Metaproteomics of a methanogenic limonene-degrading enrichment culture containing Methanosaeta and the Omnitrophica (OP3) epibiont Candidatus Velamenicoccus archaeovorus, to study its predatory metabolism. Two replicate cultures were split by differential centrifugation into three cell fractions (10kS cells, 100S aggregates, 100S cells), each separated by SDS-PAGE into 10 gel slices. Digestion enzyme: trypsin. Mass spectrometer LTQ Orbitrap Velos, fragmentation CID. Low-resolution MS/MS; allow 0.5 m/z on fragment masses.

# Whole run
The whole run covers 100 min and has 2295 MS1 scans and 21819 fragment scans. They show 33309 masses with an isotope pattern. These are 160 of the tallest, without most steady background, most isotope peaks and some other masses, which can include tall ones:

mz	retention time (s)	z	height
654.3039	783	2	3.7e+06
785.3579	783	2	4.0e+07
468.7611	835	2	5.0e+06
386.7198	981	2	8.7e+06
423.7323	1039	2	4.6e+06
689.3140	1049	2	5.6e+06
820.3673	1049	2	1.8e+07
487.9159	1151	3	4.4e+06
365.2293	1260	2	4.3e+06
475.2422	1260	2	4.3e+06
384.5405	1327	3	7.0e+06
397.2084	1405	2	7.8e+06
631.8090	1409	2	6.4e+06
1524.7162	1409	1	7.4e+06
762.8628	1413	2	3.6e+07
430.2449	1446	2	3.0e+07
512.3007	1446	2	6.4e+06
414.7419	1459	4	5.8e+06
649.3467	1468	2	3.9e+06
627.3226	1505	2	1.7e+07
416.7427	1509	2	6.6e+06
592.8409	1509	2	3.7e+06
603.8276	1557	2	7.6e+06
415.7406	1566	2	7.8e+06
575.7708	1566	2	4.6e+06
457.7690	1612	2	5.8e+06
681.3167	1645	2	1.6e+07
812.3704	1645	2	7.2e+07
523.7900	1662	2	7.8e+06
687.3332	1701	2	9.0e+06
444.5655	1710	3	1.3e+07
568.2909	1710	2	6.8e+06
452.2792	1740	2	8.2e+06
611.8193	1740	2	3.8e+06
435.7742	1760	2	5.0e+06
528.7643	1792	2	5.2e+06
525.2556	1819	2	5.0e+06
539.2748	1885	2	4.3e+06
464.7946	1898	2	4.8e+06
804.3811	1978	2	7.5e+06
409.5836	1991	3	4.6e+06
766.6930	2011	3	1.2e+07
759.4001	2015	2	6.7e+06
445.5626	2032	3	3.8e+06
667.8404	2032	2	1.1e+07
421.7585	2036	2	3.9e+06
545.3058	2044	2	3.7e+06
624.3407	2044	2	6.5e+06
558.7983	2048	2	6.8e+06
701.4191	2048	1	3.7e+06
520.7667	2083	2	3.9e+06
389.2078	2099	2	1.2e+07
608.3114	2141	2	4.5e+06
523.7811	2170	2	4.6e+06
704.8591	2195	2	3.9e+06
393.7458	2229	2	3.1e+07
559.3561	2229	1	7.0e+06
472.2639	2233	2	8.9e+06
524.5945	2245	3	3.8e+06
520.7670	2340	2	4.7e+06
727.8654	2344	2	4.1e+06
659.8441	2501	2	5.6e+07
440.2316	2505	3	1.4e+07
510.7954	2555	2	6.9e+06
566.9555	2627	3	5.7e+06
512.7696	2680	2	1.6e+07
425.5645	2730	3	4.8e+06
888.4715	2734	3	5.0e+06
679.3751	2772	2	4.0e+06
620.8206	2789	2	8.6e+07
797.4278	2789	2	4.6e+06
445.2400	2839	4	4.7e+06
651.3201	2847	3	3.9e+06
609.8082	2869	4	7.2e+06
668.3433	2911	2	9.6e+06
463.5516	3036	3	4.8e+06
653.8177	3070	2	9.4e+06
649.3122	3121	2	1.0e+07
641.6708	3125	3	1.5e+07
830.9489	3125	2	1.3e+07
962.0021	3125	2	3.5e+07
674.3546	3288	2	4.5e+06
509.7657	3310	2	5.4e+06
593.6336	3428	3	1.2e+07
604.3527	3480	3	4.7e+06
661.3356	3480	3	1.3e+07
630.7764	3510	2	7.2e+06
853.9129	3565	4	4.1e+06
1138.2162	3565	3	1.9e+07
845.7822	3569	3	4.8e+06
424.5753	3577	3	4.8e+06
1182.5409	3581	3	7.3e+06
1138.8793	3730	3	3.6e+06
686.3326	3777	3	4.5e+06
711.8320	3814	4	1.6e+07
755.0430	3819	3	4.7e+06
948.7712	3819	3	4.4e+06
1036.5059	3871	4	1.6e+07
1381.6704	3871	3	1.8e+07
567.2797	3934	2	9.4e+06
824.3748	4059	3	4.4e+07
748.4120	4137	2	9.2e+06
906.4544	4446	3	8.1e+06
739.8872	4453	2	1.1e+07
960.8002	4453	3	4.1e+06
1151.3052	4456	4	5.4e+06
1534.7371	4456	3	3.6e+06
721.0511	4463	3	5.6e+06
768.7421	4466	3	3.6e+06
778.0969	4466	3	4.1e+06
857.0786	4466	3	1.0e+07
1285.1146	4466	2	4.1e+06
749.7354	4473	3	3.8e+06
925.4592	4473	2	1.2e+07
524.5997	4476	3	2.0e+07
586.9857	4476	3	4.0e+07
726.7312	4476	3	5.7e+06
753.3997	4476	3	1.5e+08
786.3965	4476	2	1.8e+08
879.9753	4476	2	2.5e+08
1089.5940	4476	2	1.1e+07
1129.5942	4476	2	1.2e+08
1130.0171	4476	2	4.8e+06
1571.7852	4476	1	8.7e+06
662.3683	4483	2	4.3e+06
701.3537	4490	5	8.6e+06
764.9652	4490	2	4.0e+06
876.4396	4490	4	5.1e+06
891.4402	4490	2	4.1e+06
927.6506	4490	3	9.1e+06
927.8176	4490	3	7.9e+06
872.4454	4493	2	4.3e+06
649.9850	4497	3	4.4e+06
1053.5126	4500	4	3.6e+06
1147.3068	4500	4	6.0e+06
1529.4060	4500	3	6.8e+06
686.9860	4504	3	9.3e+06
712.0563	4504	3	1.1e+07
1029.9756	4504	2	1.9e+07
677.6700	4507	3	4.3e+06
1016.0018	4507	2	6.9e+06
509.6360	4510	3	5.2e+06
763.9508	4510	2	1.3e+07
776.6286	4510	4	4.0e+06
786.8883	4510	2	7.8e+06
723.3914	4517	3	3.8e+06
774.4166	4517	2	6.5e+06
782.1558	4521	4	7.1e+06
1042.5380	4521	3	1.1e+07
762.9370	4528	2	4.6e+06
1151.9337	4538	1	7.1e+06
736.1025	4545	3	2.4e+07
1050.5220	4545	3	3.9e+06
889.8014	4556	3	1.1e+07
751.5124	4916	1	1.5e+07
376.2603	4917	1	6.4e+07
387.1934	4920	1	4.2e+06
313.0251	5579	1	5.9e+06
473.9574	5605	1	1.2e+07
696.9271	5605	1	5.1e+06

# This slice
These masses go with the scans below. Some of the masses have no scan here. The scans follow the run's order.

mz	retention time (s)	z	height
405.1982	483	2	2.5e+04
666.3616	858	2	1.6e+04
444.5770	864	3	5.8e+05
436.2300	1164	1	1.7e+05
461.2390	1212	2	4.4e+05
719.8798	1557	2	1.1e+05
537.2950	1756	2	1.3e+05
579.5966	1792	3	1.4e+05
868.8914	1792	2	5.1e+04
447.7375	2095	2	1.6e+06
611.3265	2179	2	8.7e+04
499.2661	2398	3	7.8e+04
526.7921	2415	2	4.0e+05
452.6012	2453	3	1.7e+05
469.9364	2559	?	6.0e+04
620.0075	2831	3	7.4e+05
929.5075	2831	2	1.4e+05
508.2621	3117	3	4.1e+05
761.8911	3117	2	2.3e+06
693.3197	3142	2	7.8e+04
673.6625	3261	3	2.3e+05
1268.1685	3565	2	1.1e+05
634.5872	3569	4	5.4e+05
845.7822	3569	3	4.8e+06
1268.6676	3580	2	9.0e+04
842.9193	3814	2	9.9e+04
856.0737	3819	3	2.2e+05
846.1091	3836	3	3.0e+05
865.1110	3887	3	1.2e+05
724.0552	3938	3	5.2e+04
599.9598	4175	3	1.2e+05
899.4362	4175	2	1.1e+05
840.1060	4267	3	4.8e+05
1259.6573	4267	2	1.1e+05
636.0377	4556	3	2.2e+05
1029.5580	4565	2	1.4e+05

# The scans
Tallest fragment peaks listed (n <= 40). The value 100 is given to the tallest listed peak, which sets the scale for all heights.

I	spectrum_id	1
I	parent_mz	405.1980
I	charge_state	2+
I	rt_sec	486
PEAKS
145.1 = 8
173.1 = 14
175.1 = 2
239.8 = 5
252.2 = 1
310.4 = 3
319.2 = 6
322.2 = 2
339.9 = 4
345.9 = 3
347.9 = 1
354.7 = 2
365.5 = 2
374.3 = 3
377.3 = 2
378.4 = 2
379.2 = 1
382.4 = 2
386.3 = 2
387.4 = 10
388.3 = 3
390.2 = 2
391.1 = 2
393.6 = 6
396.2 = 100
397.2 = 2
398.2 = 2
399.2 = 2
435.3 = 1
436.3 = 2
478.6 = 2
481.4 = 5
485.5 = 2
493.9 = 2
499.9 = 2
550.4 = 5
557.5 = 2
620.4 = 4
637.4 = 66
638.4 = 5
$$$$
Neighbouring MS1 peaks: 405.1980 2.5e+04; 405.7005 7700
Labelled peaks: a2 = 145.1; b2 = 173.1; y1 = 175.1; y5^2 = 319.2; y2 = 322.2; y6^2 = 354.7; b4 = 374.3; precursor-H2O^2 = 396.2; y3 = 436.3; y4 = 550.4; y5-NH3 = 620.4; y5 = 637.4; y5 isotope = 638.4
Best candidate: TASNNFR
Chance of being right: 0.99
Competing matches: none

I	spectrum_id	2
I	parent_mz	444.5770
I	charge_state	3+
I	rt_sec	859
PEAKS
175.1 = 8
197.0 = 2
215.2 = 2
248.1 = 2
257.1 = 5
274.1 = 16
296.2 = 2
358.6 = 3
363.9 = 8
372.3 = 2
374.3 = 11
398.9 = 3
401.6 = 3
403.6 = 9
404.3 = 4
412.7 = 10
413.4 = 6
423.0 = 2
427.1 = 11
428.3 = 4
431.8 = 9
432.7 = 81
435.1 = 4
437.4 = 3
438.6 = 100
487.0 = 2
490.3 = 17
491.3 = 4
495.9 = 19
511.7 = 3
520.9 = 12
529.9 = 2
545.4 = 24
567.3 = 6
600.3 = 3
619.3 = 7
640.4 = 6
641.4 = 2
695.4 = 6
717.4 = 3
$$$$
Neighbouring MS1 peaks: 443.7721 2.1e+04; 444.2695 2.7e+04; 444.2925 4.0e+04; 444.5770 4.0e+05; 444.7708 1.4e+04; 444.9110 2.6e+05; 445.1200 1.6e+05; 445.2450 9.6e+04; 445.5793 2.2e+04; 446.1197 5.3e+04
Labelled peaks: y1 = 175.1; a2 = 215.2; y2-NH3 = 257.1; y2 = 274.1; y6^2 = 374.3; b7-H2O^2 = 412.7; y7^2 = 431.8; precursor-H2O^3 = 438.6; y4 = 490.3; y4 isotope = 491.3; y8^2 = 495.9; b9-H2O^2 = 520.9; b9^2 = 529.9; y9^2 = 545.4; b5-H2O = 567.3; y5 = 619.3; b6-H2O = 695.4
Best candidate: ELVKDKESEVR
Chance of being right: 0.99
Competing matches: none

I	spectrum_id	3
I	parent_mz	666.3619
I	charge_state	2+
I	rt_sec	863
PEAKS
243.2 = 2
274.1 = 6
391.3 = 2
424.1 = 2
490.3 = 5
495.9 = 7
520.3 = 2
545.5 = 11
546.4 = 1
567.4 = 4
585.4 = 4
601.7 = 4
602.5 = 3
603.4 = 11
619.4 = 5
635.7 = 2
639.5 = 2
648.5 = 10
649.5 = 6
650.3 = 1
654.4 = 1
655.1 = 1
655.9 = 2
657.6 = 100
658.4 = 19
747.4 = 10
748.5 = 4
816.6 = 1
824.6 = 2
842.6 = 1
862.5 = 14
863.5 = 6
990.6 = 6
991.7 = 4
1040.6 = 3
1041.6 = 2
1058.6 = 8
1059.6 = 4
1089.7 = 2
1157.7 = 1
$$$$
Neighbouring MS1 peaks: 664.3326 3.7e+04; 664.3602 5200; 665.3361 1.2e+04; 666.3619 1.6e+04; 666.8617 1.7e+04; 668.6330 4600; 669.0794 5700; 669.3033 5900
Same neutral mass as scan 2, in a different charge state and at about the same time. Recurring here: scan 2's y2, y4, y5, y8^2 and y9^2.
Labelled peaks: b2 = 243.2; y2 = 274.1; y4 = 490.3; y8^2 = 495.9; y9^2 = 545.5; b5-H2O = 567.4; b5 = 585.4; y5 = 619.4; precursor-H2O^2 = 657.6; y6 = 747.4; y6 isotope = 748.5; y7 = 862.5; y7 isotope = 863.5; y8 = 990.6; y8 isotope = 991.7; b9-H2O = 1040.6; b9 = 1058.6; b9 isotope = 1059.6; b10 = 1157.7
Best candidate: ELVKDKESEVR
Chance of being right: 0.99
Competing matches: none

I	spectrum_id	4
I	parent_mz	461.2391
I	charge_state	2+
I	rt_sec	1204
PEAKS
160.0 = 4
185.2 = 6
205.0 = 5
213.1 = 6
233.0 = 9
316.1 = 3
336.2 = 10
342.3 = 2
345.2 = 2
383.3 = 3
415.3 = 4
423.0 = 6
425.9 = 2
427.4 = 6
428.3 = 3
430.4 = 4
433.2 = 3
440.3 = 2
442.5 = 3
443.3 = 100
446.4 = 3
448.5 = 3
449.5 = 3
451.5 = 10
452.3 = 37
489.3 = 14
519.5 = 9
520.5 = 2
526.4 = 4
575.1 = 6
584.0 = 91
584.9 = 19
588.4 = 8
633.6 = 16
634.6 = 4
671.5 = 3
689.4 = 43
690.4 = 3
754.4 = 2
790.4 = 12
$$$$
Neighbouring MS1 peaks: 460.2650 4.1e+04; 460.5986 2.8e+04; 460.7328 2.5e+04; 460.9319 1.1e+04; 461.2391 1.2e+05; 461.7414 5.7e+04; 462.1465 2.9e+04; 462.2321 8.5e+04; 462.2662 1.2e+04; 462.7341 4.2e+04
Labelled peaks: a2 = 205.0; b2 = 233.0; b3-H2O = 316.1; y7-H2O^2 = 336.2; y7^2 = 345.2; b4 = 433.2; precursor-H2O^2 = 452.3; y5 = 489.3; y6 = 588.4; y7-H2O = 671.5; y7 = 689.4; y7 isotope = 690.4; y8 = 790.4
Best candidate: MTTVGDAVK
Chance of being right: 0.99
Competing matches: none

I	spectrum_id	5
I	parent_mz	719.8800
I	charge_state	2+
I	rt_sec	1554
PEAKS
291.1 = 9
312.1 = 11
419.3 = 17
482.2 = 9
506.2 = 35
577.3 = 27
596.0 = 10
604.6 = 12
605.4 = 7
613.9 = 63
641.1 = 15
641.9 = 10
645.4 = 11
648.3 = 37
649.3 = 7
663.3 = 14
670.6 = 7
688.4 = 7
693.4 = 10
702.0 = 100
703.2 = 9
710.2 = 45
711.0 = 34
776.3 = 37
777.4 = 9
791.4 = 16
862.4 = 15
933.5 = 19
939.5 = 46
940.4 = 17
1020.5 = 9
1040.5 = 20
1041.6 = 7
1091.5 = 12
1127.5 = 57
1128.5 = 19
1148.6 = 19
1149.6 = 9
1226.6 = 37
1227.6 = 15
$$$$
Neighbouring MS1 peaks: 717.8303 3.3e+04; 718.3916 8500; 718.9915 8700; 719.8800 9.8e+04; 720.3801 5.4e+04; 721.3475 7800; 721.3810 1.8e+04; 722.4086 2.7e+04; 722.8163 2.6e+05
Labelled peaks: y3 = 291.1; b3 = 312.1; y5 = 419.3; b5-H2O = 482.2; y6 = 506.2; y7 = 577.3; y13^2 = 613.9; b6-H2O = 645.4; y8 = 648.3; y8 isotope = 649.3; b6 = 663.3; y14^2 = 670.6; y9 = 776.3; y9 isotope = 777.4; b7 = 791.4; b8 = 862.4; b9 = 933.5; y10 = 939.5; y10 isotope = 940.4; b10 = 1020.5; y11 = 1040.5; y11 isotope = 1041.6; y12 = 1127.5; y12 isotope = 1128.5; b12 = 1148.6; b12 isotope = 1149.6; y13 = 1226.6; y13 isotope = 1227.6
Best candidate: VIVSTYQAASGAGSK
Chance of being right: 0.99
Competing matches: none

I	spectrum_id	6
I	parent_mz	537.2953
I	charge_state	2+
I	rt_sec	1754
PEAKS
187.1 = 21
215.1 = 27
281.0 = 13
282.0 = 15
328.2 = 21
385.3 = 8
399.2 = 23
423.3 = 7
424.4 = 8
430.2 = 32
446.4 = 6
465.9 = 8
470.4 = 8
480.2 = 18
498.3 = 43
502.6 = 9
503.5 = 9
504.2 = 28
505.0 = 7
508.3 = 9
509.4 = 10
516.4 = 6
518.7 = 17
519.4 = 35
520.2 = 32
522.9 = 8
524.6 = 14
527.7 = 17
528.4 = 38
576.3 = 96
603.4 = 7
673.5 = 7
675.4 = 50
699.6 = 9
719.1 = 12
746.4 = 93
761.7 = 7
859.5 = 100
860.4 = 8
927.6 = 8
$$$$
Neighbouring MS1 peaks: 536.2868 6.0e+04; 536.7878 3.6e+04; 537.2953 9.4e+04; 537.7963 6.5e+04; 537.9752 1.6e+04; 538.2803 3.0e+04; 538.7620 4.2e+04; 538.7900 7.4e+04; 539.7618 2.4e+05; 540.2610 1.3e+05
Labelled peaks: a2 = 187.1; b2 = 215.1; b3 = 328.2; b4 = 399.2; y8^2 = 430.2; a5 = 470.4; b5 = 498.3; y4 = 519.4; precursor-H2O^2 = 528.4; y5 = 576.3; y6 = 675.4; y7 = 746.4; y8 = 859.5; y8 isotope = 860.4; b9 = 927.6
Best candidate: TLIAVGDEQK
Chance of being right: 0.99
Competing matches: none

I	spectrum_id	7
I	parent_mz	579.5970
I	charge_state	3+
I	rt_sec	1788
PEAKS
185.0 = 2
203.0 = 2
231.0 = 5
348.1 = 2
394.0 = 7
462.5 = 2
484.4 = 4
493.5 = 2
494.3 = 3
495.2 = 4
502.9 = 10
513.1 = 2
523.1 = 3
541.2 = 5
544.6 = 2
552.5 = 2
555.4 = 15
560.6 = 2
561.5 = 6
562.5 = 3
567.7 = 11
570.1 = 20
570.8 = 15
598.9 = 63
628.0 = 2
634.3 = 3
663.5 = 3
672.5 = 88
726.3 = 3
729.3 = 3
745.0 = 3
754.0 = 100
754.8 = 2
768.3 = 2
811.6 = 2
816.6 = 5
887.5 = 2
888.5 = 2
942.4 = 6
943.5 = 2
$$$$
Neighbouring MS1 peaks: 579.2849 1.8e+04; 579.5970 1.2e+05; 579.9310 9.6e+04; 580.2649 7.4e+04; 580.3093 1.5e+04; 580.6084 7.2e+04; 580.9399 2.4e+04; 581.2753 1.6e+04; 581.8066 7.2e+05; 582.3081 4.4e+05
Labelled peaks: a2 = 203.0; b2 = 231.0; b3 = 394.0; y13^3 = 502.9; b4-H2O = 523.1; b4 = 541.2; y10^2 = 555.4; y11^2 = 598.9; b5 = 628.0; y12^2 = 672.5; y13^2 = 754.0
Best candidate: DDYFSGQSQSSPYKK
Chance of being right: 0.90
Competing matches: none

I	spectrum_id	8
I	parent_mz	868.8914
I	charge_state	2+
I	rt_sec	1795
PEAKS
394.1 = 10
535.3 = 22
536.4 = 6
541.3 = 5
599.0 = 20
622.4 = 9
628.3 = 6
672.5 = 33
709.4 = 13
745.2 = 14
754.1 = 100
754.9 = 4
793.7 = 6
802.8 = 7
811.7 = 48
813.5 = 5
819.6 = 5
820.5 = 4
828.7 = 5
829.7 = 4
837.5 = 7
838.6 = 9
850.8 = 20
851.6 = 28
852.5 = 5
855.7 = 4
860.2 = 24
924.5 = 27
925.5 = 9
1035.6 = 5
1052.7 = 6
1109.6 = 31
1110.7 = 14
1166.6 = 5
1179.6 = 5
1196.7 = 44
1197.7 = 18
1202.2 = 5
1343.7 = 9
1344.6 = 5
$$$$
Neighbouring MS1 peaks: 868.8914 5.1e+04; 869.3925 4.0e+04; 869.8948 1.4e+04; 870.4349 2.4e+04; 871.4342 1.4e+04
The same neutral mass as scan 7, in a different charge state and at about the same time. Recurring here: that scan's b3, b4, b5, y11^2, y12^2 and y13^2.
Labelled peaks: b3 = 394.1; y4 = 535.3; y4 isotope = 536.4; b4 = 541.3; y11^2 = 599.0; y5 = 622.4; b5 = 628.3; y12^2 = 672.5; y6 = 709.4; y13-H2O^2 = 745.2; y13^2 = 754.1; y14^2 = 811.7; b7 = 813.5; y7-H2O = 819.6; y7 = 837.5; precursor-H2O^2 = 860.2; y8 = 924.5; y8 isotope = 925.5; y9-NH3 = 1035.6; y9 = 1052.7; y10 = 1109.6; y10 isotope = 1110.7; y11-NH3 = 1179.6; y11 = 1196.7; y11 isotope = 1197.7; y12 = 1343.7; y12 isotope = 1344.6
Best candidate: DDYFSGQSQSSPYKK
Chance of being right: 0.99
Competing matches: none

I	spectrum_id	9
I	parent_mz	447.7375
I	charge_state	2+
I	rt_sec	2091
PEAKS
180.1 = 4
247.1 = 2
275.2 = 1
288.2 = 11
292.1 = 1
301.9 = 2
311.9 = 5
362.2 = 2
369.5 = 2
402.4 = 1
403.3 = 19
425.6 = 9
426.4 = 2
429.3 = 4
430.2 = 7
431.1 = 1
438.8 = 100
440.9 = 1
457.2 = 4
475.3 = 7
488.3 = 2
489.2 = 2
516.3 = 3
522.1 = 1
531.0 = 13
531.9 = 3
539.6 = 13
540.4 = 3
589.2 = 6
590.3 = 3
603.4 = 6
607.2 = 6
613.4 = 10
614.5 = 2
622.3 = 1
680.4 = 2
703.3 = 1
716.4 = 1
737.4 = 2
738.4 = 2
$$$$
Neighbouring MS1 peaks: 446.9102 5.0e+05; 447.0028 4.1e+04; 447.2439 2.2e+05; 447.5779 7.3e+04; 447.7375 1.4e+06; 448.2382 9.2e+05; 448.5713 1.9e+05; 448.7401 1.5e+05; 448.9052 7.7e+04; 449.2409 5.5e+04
Labelled peaks: y2 = 288.2; b3-NH3 = 362.2; y3 = 403.3; precursor-H2O^2 = 438.8; b4-NH3 = 475.3; y4 = 516.3; b5-H2O = 589.2; y5 = 603.4; b5 = 607.2
Best candidate: QYSIDLR
Chance of being right: 0.75
Competing matches: none

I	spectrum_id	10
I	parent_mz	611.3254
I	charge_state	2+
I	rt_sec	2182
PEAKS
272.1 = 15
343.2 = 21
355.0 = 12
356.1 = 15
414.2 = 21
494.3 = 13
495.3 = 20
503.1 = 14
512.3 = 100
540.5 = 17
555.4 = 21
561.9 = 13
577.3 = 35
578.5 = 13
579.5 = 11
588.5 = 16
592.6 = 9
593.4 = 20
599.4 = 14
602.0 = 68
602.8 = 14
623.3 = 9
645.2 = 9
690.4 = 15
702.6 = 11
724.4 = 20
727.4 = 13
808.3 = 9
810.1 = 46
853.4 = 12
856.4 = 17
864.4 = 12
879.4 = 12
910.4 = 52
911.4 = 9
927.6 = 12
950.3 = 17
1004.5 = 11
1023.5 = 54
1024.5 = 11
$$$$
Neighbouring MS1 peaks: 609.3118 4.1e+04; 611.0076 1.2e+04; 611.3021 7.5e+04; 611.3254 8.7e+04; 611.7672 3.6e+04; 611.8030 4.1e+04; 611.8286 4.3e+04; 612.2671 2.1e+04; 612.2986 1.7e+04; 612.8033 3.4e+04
Labelled peaks: y4 = 494.3; y9^2 = 512.3; y10^2 = 561.9; b6 = 599.4; precursor-H2O^2 = 602.0; y5 = 623.3; y6 = 724.4; y7 = 853.4; y8 = 910.4; y8 isotope = 911.4; y9 = 1023.5; y9 isotope = 1024.5
Best candidate: VVIGETEYGVR
Chance of being right: 0.99
Competing matches: none

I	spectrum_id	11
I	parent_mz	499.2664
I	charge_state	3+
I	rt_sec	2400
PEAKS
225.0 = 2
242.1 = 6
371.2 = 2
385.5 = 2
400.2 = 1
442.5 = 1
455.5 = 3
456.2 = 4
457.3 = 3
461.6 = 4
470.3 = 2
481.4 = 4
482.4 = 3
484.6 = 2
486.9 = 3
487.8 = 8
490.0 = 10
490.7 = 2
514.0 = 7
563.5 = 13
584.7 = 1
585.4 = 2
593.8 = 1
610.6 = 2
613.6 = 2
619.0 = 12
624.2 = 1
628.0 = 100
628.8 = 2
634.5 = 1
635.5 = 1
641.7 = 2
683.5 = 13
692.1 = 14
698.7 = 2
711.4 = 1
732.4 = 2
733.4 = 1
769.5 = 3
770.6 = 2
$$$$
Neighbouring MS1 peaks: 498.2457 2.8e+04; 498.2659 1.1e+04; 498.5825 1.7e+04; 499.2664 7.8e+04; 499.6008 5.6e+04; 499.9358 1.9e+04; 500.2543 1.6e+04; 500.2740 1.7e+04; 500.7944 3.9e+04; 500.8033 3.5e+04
Labelled peaks: b2-NH3 = 225.0; b2 = 242.1; b3 = 371.2; b4 = 470.3; y9^2 = 514.0; y10^2 = 563.5; y11-H2O^2 = 619.0; y11^2 = 628.0; y12^2 = 692.1
Best candidate: IQEVLNTLEHSGR
Chance of being right: 0.99
Competing matches: none

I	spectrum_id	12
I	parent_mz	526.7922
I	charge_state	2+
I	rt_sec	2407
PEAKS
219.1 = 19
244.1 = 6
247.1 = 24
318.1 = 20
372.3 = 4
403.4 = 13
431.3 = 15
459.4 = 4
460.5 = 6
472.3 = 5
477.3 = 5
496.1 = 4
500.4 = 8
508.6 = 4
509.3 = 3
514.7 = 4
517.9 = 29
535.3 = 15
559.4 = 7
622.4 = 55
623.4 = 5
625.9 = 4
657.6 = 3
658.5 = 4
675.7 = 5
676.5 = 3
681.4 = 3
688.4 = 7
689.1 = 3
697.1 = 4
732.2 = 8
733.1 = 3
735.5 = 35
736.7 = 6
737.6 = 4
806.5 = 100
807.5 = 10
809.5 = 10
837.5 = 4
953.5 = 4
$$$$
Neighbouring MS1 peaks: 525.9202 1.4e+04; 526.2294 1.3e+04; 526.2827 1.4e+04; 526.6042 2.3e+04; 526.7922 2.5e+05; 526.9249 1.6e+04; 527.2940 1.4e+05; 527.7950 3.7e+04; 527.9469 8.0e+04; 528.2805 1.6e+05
Labelled peaks: a2 = 219.1; y2 = 244.1; b2 = 247.1; b3 = 318.1; y3 = 372.3; b4 = 431.3; y8^2 = 477.3; b5-H2O = 500.4; precursor-H2O^2 = 517.9; y4 = 535.3; y5 = 622.4; y5 isotope = 623.4; b6 = 681.4; y6 = 735.5; y7 = 806.5; y7 isotope = 807.5; b7 = 809.5; y8 = 953.5
Best candidate: VFALSYQPK
Chance of being right: 0.99
Competing matches: none

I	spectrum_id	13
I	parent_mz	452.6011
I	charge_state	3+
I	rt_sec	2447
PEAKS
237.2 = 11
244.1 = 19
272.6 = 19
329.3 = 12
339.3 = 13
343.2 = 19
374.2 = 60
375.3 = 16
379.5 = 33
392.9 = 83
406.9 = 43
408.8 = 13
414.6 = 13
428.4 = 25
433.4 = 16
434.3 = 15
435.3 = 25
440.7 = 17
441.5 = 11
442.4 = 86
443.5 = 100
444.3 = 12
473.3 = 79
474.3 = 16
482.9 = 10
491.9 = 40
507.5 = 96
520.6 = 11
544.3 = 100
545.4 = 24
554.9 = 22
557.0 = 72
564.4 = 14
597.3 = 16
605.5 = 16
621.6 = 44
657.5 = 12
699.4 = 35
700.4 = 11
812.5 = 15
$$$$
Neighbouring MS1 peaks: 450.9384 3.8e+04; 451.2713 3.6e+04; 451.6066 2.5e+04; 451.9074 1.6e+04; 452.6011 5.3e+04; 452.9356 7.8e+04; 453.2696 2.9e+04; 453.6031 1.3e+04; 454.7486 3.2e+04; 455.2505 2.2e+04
Labelled peaks: y5^2 = 237.2; b3 = 244.1; y6^2 = 272.6; y7^2 = 329.3; b4 = 343.2; y4 = 374.2; y4 isotope = 375.3; b8^2 = 406.9; b9-H2O^2 = 433.4; b9^2 = 442.4; y5 = 473.3; y5 isotope = 474.3; b10-H2O^2 = 482.9; b10^2 = 491.9; y10^2 = 507.5; b11^2 = 520.6; y6 = 544.3; y6 isotope = 545.4; y11^2 = 557.0; b13^2 = 605.5; y12^2 = 621.6; y7 = 657.5; b7 = 699.4; b7 isotope = 700.4; b8 = 812.5
Best candidate: GGEVIDKIAVGGIK
Chance of being right: 0.99
Competing matches: none

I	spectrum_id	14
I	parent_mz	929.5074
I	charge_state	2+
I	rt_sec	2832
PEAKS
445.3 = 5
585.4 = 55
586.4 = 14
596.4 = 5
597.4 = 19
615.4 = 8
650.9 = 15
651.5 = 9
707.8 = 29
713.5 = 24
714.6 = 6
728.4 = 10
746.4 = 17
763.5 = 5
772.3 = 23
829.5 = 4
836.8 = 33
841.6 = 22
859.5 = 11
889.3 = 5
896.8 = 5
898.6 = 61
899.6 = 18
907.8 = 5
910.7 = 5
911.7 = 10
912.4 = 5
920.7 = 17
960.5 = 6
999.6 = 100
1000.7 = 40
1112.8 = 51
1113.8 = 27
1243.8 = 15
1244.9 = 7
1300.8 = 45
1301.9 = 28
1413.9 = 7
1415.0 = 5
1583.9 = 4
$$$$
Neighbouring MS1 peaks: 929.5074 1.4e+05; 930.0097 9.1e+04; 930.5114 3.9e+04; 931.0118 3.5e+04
Labelled peaks: b4 = 445.3; y5 = 585.4; y5 isotope = 586.4; b6-H2O = 597.4; b6 = 615.4; y12^2 = 650.9; y13^2 = 707.8; y6 = 713.5; y6 isotope = 714.6; b7-H2O = 728.4; b7 = 746.4; y14^2 = 772.3; y15^2 = 836.8; y7 = 841.6; b8 = 859.5; y8 = 898.6; y8 isotope = 899.6; precursor-H2O^2 = 920.7; b9 = 960.5; y9 = 999.6; y9 isotope = 1000.7; y10 = 1112.8; y10 isotope = 1113.8; y11 = 1243.8; y11 isotope = 1244.9; y12 = 1300.8; y12 isotope = 1301.9; y13 = 1413.9; y13 isotope = 1415.0
Best candidate: SVEELGMITGQKPVITR
Chance of being right: 0.99
Competing matches: none

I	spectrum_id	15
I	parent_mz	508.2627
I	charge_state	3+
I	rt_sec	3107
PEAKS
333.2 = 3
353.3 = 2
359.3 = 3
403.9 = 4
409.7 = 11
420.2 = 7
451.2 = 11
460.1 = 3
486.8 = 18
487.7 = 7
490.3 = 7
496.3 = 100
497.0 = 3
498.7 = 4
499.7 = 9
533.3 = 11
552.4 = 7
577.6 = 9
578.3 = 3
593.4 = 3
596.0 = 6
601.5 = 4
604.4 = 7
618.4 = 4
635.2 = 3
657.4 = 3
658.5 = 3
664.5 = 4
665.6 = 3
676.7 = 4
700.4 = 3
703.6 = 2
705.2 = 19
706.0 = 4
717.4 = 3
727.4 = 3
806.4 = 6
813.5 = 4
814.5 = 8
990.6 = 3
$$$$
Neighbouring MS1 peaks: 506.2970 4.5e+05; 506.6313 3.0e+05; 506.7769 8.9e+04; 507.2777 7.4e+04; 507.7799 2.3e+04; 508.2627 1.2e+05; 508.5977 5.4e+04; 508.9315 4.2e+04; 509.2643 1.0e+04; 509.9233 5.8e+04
Labelled peaks: y3 = 333.2; y7^2 = 353.3; b7^2 = 359.3; y8^2 = 403.9; b8^2 = 409.7; y4 = 420.2; b9-H2O^2 = 451.2; b10-H2O^2 = 486.8; y5 = 533.3; b11^2 = 552.4; b12^2 = 596.0; y6 = 604.4; b6 = 618.4; y7 = 705.2; b7 = 717.4; y8 = 806.4; b10 = 990.6
Best candidate: VGEFANVTTALSDAK
Chance of being right: 0.99
Competing matches: none

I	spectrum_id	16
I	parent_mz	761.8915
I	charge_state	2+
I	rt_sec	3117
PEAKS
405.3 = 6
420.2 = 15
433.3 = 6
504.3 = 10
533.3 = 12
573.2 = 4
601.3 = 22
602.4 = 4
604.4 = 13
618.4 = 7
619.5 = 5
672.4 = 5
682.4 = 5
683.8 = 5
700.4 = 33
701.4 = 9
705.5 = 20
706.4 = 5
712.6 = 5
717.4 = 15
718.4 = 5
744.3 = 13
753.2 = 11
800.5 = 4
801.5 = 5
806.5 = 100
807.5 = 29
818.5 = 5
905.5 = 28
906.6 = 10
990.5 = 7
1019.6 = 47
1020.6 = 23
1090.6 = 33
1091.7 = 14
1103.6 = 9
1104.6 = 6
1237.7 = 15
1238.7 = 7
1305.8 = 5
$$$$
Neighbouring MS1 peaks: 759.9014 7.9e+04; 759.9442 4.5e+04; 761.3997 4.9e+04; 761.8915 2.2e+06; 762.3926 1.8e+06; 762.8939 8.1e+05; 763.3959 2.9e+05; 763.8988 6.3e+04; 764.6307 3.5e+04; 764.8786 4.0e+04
The same neutral mass as scan 15, at another charge and at about the same time. Shared peaks include scan 15's b6, b7, b10, y4, y5, y6, y7 and y8.
Labelled peaks: a4 = 405.3; y4 = 420.2; b4 = 433.3; b5 = 504.3; y5 = 533.3; b6-NH3 = 601.3; b6-NH3 isotope = 602.4; y6 = 604.4; b6 = 618.4; b7-NH3 = 700.4; b7-NH3 isotope = 701.4; y7 = 705.5; y7 isotope = 706.4; y14^2 = 712.6; b7 = 717.4; b7 isotope = 718.4; precursor-H2O^2 = 753.2; b8-H2O = 800.5; b8-NH3 = 801.5; y8 = 806.5; y8 isotope = 807.5; b8 = 818.5; y9 = 905.5; y9 isotope = 906.6; b10 = 990.5; y10 = 1019.6; y10 isotope = 1020.6; y11 = 1090.6; y11 isotope = 1091.7; b11 = 1103.6; b11 isotope = 1104.6; y12 = 1237.7; y12 isotope = 1238.7; b13 = 1305.8
Best candidate: VGEFANVTTALSDAK
Chance of being right: 0.99
Competing matches: none

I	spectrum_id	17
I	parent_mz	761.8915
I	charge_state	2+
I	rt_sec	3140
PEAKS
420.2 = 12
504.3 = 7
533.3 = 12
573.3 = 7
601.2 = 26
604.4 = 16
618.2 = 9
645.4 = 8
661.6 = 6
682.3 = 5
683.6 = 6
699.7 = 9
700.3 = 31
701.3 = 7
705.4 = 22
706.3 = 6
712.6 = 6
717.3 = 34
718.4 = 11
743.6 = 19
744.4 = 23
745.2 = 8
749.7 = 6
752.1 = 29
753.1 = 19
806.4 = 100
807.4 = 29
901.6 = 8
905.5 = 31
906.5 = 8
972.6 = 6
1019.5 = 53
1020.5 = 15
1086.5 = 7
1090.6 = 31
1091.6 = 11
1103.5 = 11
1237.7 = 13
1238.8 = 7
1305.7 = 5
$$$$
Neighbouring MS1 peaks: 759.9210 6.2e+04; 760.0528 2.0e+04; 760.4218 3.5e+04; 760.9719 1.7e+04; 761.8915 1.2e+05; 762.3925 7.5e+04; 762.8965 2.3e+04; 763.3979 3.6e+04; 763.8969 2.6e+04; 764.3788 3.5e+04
Same precursor as scan 16 and at about the same time. Recurring here: scan 16's y6, y7, y8, y9, y10, y11, y12 and y14^2.
Labelled peaks: y4 = 420.2; b5 = 504.3; y5 = 533.3; b6-NH3 = 601.2; y6 = 604.4; b6 = 618.2; b7-NH3 = 700.3; b7-NH3 isotope = 701.3; y7 = 705.4; y7 isotope = 706.3; y14^2 = 712.6; b7 = 717.3; b7 isotope = 718.4; y8 = 806.4; y8 isotope = 807.4; b9-H2O = 901.6; y9 = 905.5; y9 isotope = 906.5; b10-H2O = 972.6; y10 = 1019.5; y10 isotope = 1020.5; b11-NH3 = 1086.5; y11 = 1090.6; y11 isotope = 1091.6; b11 = 1103.5; y12 = 1237.7; y12 isotope = 1238.8; b13 = 1305.7
Best candidate: VGEFANVTTALSDAK
Chance of being right: 0.99
Competing matches: none

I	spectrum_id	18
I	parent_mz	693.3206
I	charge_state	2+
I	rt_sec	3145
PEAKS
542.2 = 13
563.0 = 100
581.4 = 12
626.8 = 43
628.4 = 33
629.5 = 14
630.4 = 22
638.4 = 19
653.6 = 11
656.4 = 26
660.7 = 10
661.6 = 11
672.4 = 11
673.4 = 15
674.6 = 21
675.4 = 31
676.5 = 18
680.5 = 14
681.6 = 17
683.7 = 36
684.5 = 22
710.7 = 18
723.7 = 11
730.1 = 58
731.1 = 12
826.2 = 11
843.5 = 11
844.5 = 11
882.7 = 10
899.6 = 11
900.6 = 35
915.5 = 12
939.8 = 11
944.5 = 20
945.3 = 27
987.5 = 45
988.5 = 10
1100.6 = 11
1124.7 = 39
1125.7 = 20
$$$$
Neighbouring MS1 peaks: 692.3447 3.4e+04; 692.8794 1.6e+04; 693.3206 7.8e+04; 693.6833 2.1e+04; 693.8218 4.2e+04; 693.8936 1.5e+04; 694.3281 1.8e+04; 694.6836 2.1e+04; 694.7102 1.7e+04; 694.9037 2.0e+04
Labelled peaks: y5 = 542.2; b13^2 = 626.8; b7-H2O = 638.4; b7 = 656.4; y6 = 673.4; y7 = 730.1; y7 isotope = 731.1; y8 = 843.5; y9 = 900.6; b10 = 915.5; y10 = 987.5; y10 isotope = 988.5; y11 = 1100.6
Best candidate: GDIISGLGMAHAED
Chance of being right: 0.99
Competing matches: none

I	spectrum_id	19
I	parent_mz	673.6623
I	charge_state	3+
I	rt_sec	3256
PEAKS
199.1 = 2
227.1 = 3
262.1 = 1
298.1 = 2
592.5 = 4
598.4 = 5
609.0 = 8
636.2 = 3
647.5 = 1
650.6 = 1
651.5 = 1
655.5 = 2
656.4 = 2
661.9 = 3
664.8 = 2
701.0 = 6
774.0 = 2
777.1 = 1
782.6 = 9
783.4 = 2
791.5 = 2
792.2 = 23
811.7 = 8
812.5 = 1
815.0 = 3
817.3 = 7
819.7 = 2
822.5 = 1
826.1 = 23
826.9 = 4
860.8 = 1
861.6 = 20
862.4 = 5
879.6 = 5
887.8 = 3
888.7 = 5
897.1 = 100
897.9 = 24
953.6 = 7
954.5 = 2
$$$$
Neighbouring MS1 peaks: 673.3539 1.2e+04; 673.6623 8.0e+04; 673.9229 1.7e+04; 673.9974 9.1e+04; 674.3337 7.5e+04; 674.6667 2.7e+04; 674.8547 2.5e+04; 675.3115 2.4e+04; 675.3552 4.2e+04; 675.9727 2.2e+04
Labelled peaks: b2 = 227.1; y15^3 = 598.4; y16^3 = 636.2; b12-H2O^2 = 655.5; y11^2 = 701.0; y12^2 = 782.6; y13^2 = 826.1; y14^2 = 861.6; b15^2 = 879.6; y15^2 = 897.1; y16^2 = 953.6
Best candidate: ILAASYC[Propionamide]NIHGLWEDSR
Chance of being right: 0.99
Competing matches: none

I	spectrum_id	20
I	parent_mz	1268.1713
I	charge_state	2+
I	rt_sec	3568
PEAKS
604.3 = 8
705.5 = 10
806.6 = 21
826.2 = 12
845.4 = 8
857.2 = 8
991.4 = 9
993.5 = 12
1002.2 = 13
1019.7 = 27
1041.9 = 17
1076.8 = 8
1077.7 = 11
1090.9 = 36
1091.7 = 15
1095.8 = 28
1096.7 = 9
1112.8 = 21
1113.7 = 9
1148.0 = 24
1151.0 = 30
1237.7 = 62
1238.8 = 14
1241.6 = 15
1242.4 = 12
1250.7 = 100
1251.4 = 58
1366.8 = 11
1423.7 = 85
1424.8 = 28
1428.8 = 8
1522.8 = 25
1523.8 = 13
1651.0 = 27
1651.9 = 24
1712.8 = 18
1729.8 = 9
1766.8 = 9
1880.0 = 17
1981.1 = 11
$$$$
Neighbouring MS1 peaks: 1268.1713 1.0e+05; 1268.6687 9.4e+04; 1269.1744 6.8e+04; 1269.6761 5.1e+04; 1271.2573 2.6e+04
Compared with scan 16, this peptide measures about 1012.56 Da heavier. Shared peaks include scan 16's y6, y7, y8, y10, y11 and y12.
Labelled peaks: y6 = 604.3; y7 = 705.5; y8 = 806.6; y16^2 = 826.2; y19^2 = 991.4; b19^2 = 1002.2; y10 = 1019.7; y20^2 = 1041.9; y11 = 1090.9; y11 isotope = 1091.7; b10-NH3 = 1095.8; b10-NH3 isotope = 1096.7; b10 = 1112.8; b10 isotope = 1113.7; y22^2 = 1148.0; y12 = 1237.7; y12 isotope = 1238.8; y13 = 1366.8; y14 = 1423.7; y14 isotope = 1424.8; b13-NH3 = 1428.8; y15 = 1522.8; y15 isotope = 1523.8; y16 = 1651.0; y16 isotope = 1651.9; y18 = 1880.0; y19 = 1981.1
Best candidate: QILVTTNDKVGEFANVTTALSDAK
Chance of being right: 0.99
Competing matches: none

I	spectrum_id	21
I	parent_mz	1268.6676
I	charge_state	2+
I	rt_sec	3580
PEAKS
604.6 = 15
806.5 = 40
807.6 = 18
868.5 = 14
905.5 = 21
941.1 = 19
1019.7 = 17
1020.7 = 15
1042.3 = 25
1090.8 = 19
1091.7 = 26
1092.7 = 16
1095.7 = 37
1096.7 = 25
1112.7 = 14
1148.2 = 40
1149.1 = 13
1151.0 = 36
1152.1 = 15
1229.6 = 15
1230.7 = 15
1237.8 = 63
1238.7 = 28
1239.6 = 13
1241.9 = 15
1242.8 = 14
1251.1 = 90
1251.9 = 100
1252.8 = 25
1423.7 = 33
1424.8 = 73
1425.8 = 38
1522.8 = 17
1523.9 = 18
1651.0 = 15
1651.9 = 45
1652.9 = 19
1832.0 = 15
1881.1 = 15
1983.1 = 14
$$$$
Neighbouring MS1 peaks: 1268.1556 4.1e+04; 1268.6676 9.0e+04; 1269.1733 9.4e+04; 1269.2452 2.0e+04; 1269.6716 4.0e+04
Labelled peaks: y6 = 604.6; y8 = 806.5; y8 isotope = 807.6; b8-NH3 = 868.5; y9 = 905.5; y18^2 = 941.1; y20^2 = 1042.3; y11 or y21^2 = 1091.7; b10-NH3 = 1095.7; b10-NH3 isotope = 1096.7; b10 = 1112.7; y22^2 = 1148.2; y12 = 1238.7; y12 isotope = 1239.6; y14 = 1424.8; y14 isotope = 1425.8; y15 = 1523.9; y16 = 1651.9; y16 isotope = 1652.9; b17 = 1832.0; y18 = 1881.1
Best candidate: QILVTTNDKVGEFAN[Deamidated]VTTALSDAK
Chance of being right: 0.45
Competing matches: QILVTTN[Deamidated]DKVGEFANVTTALSDAK, probability 0.40

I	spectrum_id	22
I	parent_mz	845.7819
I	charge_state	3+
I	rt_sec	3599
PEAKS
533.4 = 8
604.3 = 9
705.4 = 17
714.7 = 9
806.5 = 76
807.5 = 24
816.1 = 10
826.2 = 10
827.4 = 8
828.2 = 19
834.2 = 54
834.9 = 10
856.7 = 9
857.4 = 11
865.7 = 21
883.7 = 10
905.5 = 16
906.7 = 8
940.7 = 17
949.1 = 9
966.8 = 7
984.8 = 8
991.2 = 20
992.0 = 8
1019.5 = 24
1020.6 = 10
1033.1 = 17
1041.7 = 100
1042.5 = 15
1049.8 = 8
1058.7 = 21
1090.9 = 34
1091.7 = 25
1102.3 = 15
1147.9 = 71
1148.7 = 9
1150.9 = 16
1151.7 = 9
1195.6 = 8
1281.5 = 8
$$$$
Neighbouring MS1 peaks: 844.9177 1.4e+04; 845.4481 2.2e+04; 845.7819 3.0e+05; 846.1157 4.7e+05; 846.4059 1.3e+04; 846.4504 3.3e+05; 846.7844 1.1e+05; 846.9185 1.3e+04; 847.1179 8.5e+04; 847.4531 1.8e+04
The same neutral mass as scan 20, at another charge. Recurring here: scan 20's y6, y7, y8, y10, y16^2, y19^2, y20^2 and y22^2.
Labelled peaks: y5 = 533.4; y6 = 604.3; y7 = 705.4; y8 = 806.5; y8 isotope = 807.5; b15^2 = 816.1; y16^2 = 826.2; b16-H2O^2 = 856.7; b16^2 = 865.7; y17^2 = 883.7; y9 = 905.5; y9 isotope = 906.7; y18^2 = 940.7; b18^2 = 966.8; y19^2 = 991.2; y10 = 1019.5; y10 isotope = 1020.6; y20^2 = 1041.7; b20-H2O^2 = 1049.8; b20^2 = 1058.7; y21^2 = 1090.9; b21^2 = 1102.3; y22^2 = 1147.9; b11-H2O = 1151.7; b12-NH3 = 1281.5
Best candidate: QILVTTNDKVGEFANVTTALSDAK
Chance of being right: 0.99
Competing matches: none

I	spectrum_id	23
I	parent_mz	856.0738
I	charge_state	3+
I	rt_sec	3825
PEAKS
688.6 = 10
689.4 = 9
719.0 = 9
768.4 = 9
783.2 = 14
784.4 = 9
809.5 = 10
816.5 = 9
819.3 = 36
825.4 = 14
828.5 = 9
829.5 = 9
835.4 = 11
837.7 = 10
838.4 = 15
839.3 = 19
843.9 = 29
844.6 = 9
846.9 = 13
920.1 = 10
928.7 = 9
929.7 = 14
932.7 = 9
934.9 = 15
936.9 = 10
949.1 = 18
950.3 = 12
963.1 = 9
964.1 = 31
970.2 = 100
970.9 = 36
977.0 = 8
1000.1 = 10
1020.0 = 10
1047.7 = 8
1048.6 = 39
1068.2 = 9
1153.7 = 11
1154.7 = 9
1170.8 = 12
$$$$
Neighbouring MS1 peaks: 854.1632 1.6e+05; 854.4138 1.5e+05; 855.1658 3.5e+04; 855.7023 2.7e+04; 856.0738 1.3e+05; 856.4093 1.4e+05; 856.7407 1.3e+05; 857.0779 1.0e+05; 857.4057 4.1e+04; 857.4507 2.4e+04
Labelled peaks: none
Best candidate: not identified

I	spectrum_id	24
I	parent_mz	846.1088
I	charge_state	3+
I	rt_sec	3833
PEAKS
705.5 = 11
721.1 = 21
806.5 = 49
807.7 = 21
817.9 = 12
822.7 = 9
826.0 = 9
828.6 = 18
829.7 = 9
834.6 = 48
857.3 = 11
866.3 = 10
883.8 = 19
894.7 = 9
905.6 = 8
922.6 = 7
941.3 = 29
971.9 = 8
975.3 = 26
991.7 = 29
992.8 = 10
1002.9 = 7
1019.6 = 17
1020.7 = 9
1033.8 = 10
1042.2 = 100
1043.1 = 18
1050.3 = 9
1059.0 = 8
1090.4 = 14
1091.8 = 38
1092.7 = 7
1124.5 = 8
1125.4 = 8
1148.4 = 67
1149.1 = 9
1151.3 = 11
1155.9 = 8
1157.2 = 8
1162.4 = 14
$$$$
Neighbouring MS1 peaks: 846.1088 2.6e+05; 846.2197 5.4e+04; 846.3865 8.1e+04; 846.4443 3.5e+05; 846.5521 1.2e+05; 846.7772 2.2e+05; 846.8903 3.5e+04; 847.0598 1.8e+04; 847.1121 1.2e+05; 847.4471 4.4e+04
Relative to scan 20, the neutral mass is about 0.98 Da heavier. The peaks in common include that scan's y7, y8, y10, y16^2, y19^2, y20^2 and y22^2.
Labelled peaks: y7 = 705.5; y8 = 806.5; y8 isotope = 807.7; y16^2 = 826.0; b16^2 = 866.3; y17^2 = 883.8; y9 = 905.6; y18^2 = 941.3; y19^2 = 991.7; b19^2 = 1002.9; y10 = 1019.6; y10 isotope = 1020.7; y20^2 = 1042.2; b20-H2O^2 = 1050.3; b20^2 = 1059.0; y21^2 = 1091.8; y22^2 = 1148.4
Best candidate: QILVTTN[Deamidated]DKVGEFANVTTALSDAK
Chance of being right: 0.90
Competing matches: none

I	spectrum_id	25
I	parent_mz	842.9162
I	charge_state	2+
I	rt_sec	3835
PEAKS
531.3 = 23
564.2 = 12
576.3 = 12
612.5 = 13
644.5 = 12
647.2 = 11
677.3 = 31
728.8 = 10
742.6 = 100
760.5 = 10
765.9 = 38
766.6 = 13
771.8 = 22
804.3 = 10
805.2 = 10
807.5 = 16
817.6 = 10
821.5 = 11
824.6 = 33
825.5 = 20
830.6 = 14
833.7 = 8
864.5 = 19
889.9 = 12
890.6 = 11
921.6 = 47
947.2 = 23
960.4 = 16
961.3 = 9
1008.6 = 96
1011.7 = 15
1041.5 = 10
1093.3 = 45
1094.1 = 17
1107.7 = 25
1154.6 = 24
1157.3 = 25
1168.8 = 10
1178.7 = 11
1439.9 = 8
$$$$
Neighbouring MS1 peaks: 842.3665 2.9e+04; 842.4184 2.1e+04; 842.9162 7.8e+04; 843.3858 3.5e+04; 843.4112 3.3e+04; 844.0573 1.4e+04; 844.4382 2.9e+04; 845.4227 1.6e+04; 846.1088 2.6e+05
Labelled peaks: y4 = 531.3; y5 = 644.5; b6 = 677.3; y6 = 807.5; b8 = 821.5; y7 = 864.5; y8 = 921.6; y9 = 1008.6; b10 = 1041.5; y10 = 1107.7; b11 = 1154.6; y11 = 1178.7
Best candidate: IDYDAVSGGYIWVAR
Chance of being right: 0.99
Competing matches: none

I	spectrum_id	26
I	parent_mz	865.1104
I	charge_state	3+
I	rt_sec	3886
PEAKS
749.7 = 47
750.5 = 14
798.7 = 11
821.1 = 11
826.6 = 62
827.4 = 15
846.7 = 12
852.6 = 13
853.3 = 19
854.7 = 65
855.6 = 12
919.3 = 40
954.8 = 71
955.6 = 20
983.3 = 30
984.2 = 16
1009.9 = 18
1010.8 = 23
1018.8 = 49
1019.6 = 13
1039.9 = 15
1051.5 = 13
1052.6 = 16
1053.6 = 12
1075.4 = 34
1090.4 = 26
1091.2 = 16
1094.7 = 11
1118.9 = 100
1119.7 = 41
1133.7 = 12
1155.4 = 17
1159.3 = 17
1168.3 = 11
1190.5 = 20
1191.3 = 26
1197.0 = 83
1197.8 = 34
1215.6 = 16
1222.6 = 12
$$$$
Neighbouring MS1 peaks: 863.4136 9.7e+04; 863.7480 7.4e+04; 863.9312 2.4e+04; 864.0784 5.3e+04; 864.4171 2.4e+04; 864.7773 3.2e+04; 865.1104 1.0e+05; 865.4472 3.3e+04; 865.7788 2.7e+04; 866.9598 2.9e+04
Labelled peaks: y12^2 = 749.7; y14^2 = 854.7; y15^2 = 919.3; y16^2 = 954.8; y17^2 = 1018.8; y18^2 = 1075.4; b11 = 1094.7; y19^2 = 1118.9; y8 = 1133.7; y20^2 = 1168.3; y21^2 = 1197.0
Best candidate: AQGVSLQAEPLPPGLYRFEFDEK via the M+2 peak
Chance of being right: 0.95
Competing matches: none

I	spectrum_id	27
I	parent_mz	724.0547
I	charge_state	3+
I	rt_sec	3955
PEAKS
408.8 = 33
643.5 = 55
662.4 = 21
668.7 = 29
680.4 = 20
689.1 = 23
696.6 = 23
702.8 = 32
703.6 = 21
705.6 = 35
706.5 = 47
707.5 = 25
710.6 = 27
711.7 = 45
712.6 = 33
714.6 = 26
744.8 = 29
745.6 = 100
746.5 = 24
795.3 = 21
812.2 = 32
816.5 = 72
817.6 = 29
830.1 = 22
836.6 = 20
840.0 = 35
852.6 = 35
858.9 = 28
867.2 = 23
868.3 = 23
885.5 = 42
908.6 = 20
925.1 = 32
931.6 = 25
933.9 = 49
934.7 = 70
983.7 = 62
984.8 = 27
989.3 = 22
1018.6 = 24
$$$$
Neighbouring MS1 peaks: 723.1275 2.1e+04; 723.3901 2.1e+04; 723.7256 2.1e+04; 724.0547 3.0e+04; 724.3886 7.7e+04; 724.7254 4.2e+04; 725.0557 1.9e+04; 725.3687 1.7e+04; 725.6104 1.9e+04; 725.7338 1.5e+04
Labelled peaks: y7^2 = 408.8; y12^2 = 643.5; y5 = 662.4; y7 = 816.5; y7 isotope = 817.6; y17^2 = 858.9; b10 or b19^2 = 885.5; y18^2 = 908.6; y8 = 931.6; y9 = 1018.6
Best candidate: AVALVSDAGTPGISDPGFNLIR
Chance of being right: 0.90
Competing matches: none

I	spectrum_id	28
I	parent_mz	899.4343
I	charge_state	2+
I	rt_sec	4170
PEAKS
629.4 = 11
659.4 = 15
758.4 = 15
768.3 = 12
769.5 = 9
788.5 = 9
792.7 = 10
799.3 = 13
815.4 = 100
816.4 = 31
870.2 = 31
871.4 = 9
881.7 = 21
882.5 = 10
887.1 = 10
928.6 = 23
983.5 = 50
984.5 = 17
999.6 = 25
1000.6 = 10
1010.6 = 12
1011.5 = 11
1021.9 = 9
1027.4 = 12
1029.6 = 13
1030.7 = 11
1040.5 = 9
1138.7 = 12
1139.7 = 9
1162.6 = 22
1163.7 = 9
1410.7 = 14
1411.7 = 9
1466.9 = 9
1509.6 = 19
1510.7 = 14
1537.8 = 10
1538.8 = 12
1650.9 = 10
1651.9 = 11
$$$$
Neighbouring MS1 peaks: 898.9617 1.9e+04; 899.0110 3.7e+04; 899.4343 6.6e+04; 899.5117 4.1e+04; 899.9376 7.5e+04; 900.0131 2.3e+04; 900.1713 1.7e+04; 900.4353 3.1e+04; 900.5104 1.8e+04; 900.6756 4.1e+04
Labelled peaks: y5 = 629.4; y6 = 758.4; b6 = 799.3; y7 = 815.4; y7 isotope = 816.4; b7 = 870.2; b7 isotope = 871.4; y8 = 928.6; b8 = 983.5; b8 isotope = 984.5; y9 = 999.6; y9 isotope = 1000.6; b9 = 1040.5; y10 = 1162.6; y10 isotope = 1163.7; b12 = 1410.7; b12 isotope = 1411.7; b13 = 1509.6; b13 isotope = 1510.7
Best candidate: DIDEYYAIGEQIVNR
Chance of being right: 0.99
Competing matches: none

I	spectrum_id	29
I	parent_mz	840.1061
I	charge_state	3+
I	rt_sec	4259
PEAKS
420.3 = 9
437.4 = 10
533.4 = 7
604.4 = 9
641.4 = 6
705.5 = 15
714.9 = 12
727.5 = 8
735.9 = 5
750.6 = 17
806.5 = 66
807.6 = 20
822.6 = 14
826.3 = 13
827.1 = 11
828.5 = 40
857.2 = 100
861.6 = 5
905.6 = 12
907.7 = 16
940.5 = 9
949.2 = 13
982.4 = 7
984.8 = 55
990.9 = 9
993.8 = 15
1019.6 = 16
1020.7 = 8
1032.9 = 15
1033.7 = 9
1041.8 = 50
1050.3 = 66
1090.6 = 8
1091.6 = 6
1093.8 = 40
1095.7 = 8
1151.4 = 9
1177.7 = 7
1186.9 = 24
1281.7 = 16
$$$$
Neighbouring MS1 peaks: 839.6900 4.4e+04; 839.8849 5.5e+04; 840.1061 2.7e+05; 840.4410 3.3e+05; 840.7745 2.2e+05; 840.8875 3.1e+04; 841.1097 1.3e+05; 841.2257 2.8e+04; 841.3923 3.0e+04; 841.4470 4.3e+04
Compared with scan 22, the neutral mass is about 17.03 Da lighter. Recurring here: scan 22's y7, y8, y9, y10, y16^2, y18^2, y19^2 and y20^2. Shifted by that mass, divided by the ion's charge: scan 22's b16^2 to 857.2, b20^2 to 1050.3, b21^2 to 1093.8.
Labelled peaks: y4 = 420.3; b4 = 437.4; y5 = 533.4; y6 = 604.4; b12^2 = 641.4; y7 = 705.5; b13^2 = 714.9; b14^2 = 750.6; y8 = 806.5; y16^2 = 826.3; b16^2 = 857.2; y9 = 905.6; b17^2 = 907.7; y18^2 = 940.5; b18-H2O^2 = 949.2; b19-H2O^2 = 984.8; y19^2 = 990.9; b19^2 = 993.8; y10 = 1019.6; y10 isotope = 1020.7; y20^2 = 1041.8; b20^2 = 1050.3; y11 = 1090.6; y11 isotope = 1091.6; b21^2 = 1093.8; b10 = 1095.7; b22^2 = 1151.4; b23-H2O^2 = 1177.7; b23^2 = 1186.9; b12 = 1281.7
Best candidate: [Gln->pyro-Glu]-QILVTTNDKVGEFANVTTALSDAK
Chance of being right: 0.99
Competing matches: none

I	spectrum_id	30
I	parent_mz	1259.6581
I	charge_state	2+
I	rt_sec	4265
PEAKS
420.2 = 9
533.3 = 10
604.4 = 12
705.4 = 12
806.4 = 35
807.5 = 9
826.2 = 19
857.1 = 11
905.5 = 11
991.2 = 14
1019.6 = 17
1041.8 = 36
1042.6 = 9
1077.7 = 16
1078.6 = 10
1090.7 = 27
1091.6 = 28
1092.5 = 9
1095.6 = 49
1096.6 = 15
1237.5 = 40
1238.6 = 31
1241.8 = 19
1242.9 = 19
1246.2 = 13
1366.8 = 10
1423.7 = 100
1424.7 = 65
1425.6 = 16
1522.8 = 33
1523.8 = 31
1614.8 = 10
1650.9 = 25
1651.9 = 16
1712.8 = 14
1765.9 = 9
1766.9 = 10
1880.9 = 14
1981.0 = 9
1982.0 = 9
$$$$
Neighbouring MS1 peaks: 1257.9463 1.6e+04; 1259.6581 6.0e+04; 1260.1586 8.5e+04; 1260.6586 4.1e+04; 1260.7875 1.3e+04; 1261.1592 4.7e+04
Same neutral mass as scan 29, in a different charge state and at about the same time. Recurring here: that scan's y7, y8, y9, y10, y11, y16^2, y19^2 and y20^2.
Labelled peaks: y4 = 420.2; y5 = 533.3; y6 = 604.4; y7 = 705.4; y8 = 806.4; y8 isotope = 807.5; y16^2 = 826.2; b16^2 = 857.1; y9 = 905.5; y19^2 = 991.2; y10 = 1019.6; y20^2 = 1041.8; b10-H2O = 1077.7; y11 = 1090.7; b10 = 1095.6; b10 isotope = 1096.6; y12 = 1237.5; y12 isotope = 1238.6; y13 = 1366.8; y14 = 1423.7; y14 isotope = 1424.7; y15 = 1522.8; y15 isotope = 1523.8; y16 = 1650.9; y16 isotope = 1651.9; b16 = 1712.8; y17 = 1765.9; y17 isotope = 1766.9; y19 = 1981.0; y19 isotope = 1982.0
Best candidate: [Gln->pyro-Glu]-QILVTTNDKVGEFANVTTALSDAK
Chance of being right: 0.99
Competing matches: none

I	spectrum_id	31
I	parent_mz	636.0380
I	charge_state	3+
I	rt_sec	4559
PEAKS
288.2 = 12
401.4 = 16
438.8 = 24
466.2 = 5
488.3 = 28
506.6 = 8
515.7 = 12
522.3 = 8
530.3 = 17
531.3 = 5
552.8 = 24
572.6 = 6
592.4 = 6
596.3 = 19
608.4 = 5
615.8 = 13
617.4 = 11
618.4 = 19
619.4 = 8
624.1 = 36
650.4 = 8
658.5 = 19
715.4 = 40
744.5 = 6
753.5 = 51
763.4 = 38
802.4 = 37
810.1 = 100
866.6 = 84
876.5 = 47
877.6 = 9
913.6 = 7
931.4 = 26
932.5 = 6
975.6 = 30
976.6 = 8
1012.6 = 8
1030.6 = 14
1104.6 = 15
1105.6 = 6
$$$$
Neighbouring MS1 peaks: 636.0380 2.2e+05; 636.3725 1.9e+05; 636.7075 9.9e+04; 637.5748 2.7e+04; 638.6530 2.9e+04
Labelled peaks: y2 = 288.2; y3 = 401.4; b8^2 = 438.8; y8^2 = 466.2; b9^2 = 488.3; y9^2 = 515.7; b5 = 522.3; y4 = 530.3; y4 isotope = 531.3; b10^2 = 552.8; y10^2 = 572.6; b11^2 = 596.3; b12-H2O^2 = 615.8; b6 = 650.4; y5 = 658.5; y6 = 715.4; b14-H2O^2 = 744.5; b14^2 = 753.5; b7 = 763.4; y7 = 802.4; b15^2 = 810.1; b16^2 = 866.6; b8 = 876.5; b8 isotope = 877.6; y8 = 931.4; y8 isotope = 932.5; b9 = 975.6; b9 isotope = 976.6; y9 = 1030.6; b10 = 1104.6; b10 isotope = 1105.6
Best candidate: LPTPIQIIVESGQELIR
Chance of being right: 0.99
Competing matches: none

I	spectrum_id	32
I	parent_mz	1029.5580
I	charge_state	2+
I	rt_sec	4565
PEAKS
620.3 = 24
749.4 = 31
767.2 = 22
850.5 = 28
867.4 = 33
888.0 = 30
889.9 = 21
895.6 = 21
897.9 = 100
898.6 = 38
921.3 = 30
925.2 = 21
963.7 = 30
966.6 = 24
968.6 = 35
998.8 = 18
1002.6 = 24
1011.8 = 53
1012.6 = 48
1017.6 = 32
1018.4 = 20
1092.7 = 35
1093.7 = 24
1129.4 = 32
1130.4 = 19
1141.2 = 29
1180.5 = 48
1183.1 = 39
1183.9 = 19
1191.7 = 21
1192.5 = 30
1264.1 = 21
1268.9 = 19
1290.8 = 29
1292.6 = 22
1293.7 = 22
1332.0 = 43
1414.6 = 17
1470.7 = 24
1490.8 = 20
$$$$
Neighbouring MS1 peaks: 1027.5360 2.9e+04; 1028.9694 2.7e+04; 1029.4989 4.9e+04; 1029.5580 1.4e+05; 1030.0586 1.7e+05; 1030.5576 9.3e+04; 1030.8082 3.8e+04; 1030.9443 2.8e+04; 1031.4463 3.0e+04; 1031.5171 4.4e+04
Labelled peaks: y6 = 620.3; y7 = 749.4; y8 or b9-NH3 = 850.5; y9 = 963.7; b10 = 966.6; y10 = 1092.7; y10 isotope = 1093.7; y11 = 1191.7; y14 = 1490.8
Best candidate: VAANLVDAIVELTETGSSLR
Chance of being right: 0.90
Competing matches: none

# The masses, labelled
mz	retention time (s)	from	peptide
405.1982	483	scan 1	TASNNFR
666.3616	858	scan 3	ELVKDKESEVR
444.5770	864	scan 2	ELVKDKESEVR
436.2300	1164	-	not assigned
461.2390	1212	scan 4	MTTVGDAVK
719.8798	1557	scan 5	VIVSTYQAASGAGSK
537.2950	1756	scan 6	TLIAVGDEQK
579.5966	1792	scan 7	DDYFSGQSQSSPYKK
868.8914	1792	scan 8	DDYFSGQSQSSPYKK
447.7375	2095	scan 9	QYSIDLR (uncertain)
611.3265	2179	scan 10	VVIGETEYGVR
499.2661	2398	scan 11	IQEVLNTLEHSGR
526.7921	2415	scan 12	VFALSYQPK
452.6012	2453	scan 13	GGEVIDKIAVGGIK
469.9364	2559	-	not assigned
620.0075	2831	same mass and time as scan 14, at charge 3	SVEELGMITGQKPVITR
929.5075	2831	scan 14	SVEELGMITGQKPVITR
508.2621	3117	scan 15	VGEFANVTTALSDAK
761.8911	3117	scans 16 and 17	VGEFANVTTALSDAK
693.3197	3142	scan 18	GDIISGLGMAHAED
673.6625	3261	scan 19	ILAASYC[Propionamide]NIHGLWEDSR
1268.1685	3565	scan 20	QILVTTNDKVGEFANVTTALSDAK
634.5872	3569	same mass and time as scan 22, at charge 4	QILVTTNDKVGEFANVTTALSDAK
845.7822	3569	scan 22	QILVTTNDKVGEFANVTTALSDAK
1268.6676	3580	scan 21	QILVTTNDKVGEFAN[Deamidated]VTTALSDAK (uncertain)
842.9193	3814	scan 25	IDYDAVSGGYIWVAR
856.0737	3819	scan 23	not assigned
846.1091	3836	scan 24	QILVTTN[Deamidated]DKVGEFANVTTALSDAK
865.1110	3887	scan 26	AQGVSLQAEPLPPGLYRFEFDEK via the M+2 peak
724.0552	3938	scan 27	AVALVSDAGTPGISDPGFNLIR
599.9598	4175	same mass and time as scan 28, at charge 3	DIDEYYAIGEQIVNR
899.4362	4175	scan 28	DIDEYYAIGEQIVNR
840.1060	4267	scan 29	[Gln->pyro-Glu]-QILVTTNDKVGEFANVTTALSDAK
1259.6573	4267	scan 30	[Gln->pyro-Glu]-QILVTTNDKVGEFANVTTALSDAK
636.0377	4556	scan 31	LPTPIQIIVESGQELIR
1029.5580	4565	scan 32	VAANLVDAIVELTETGSSLR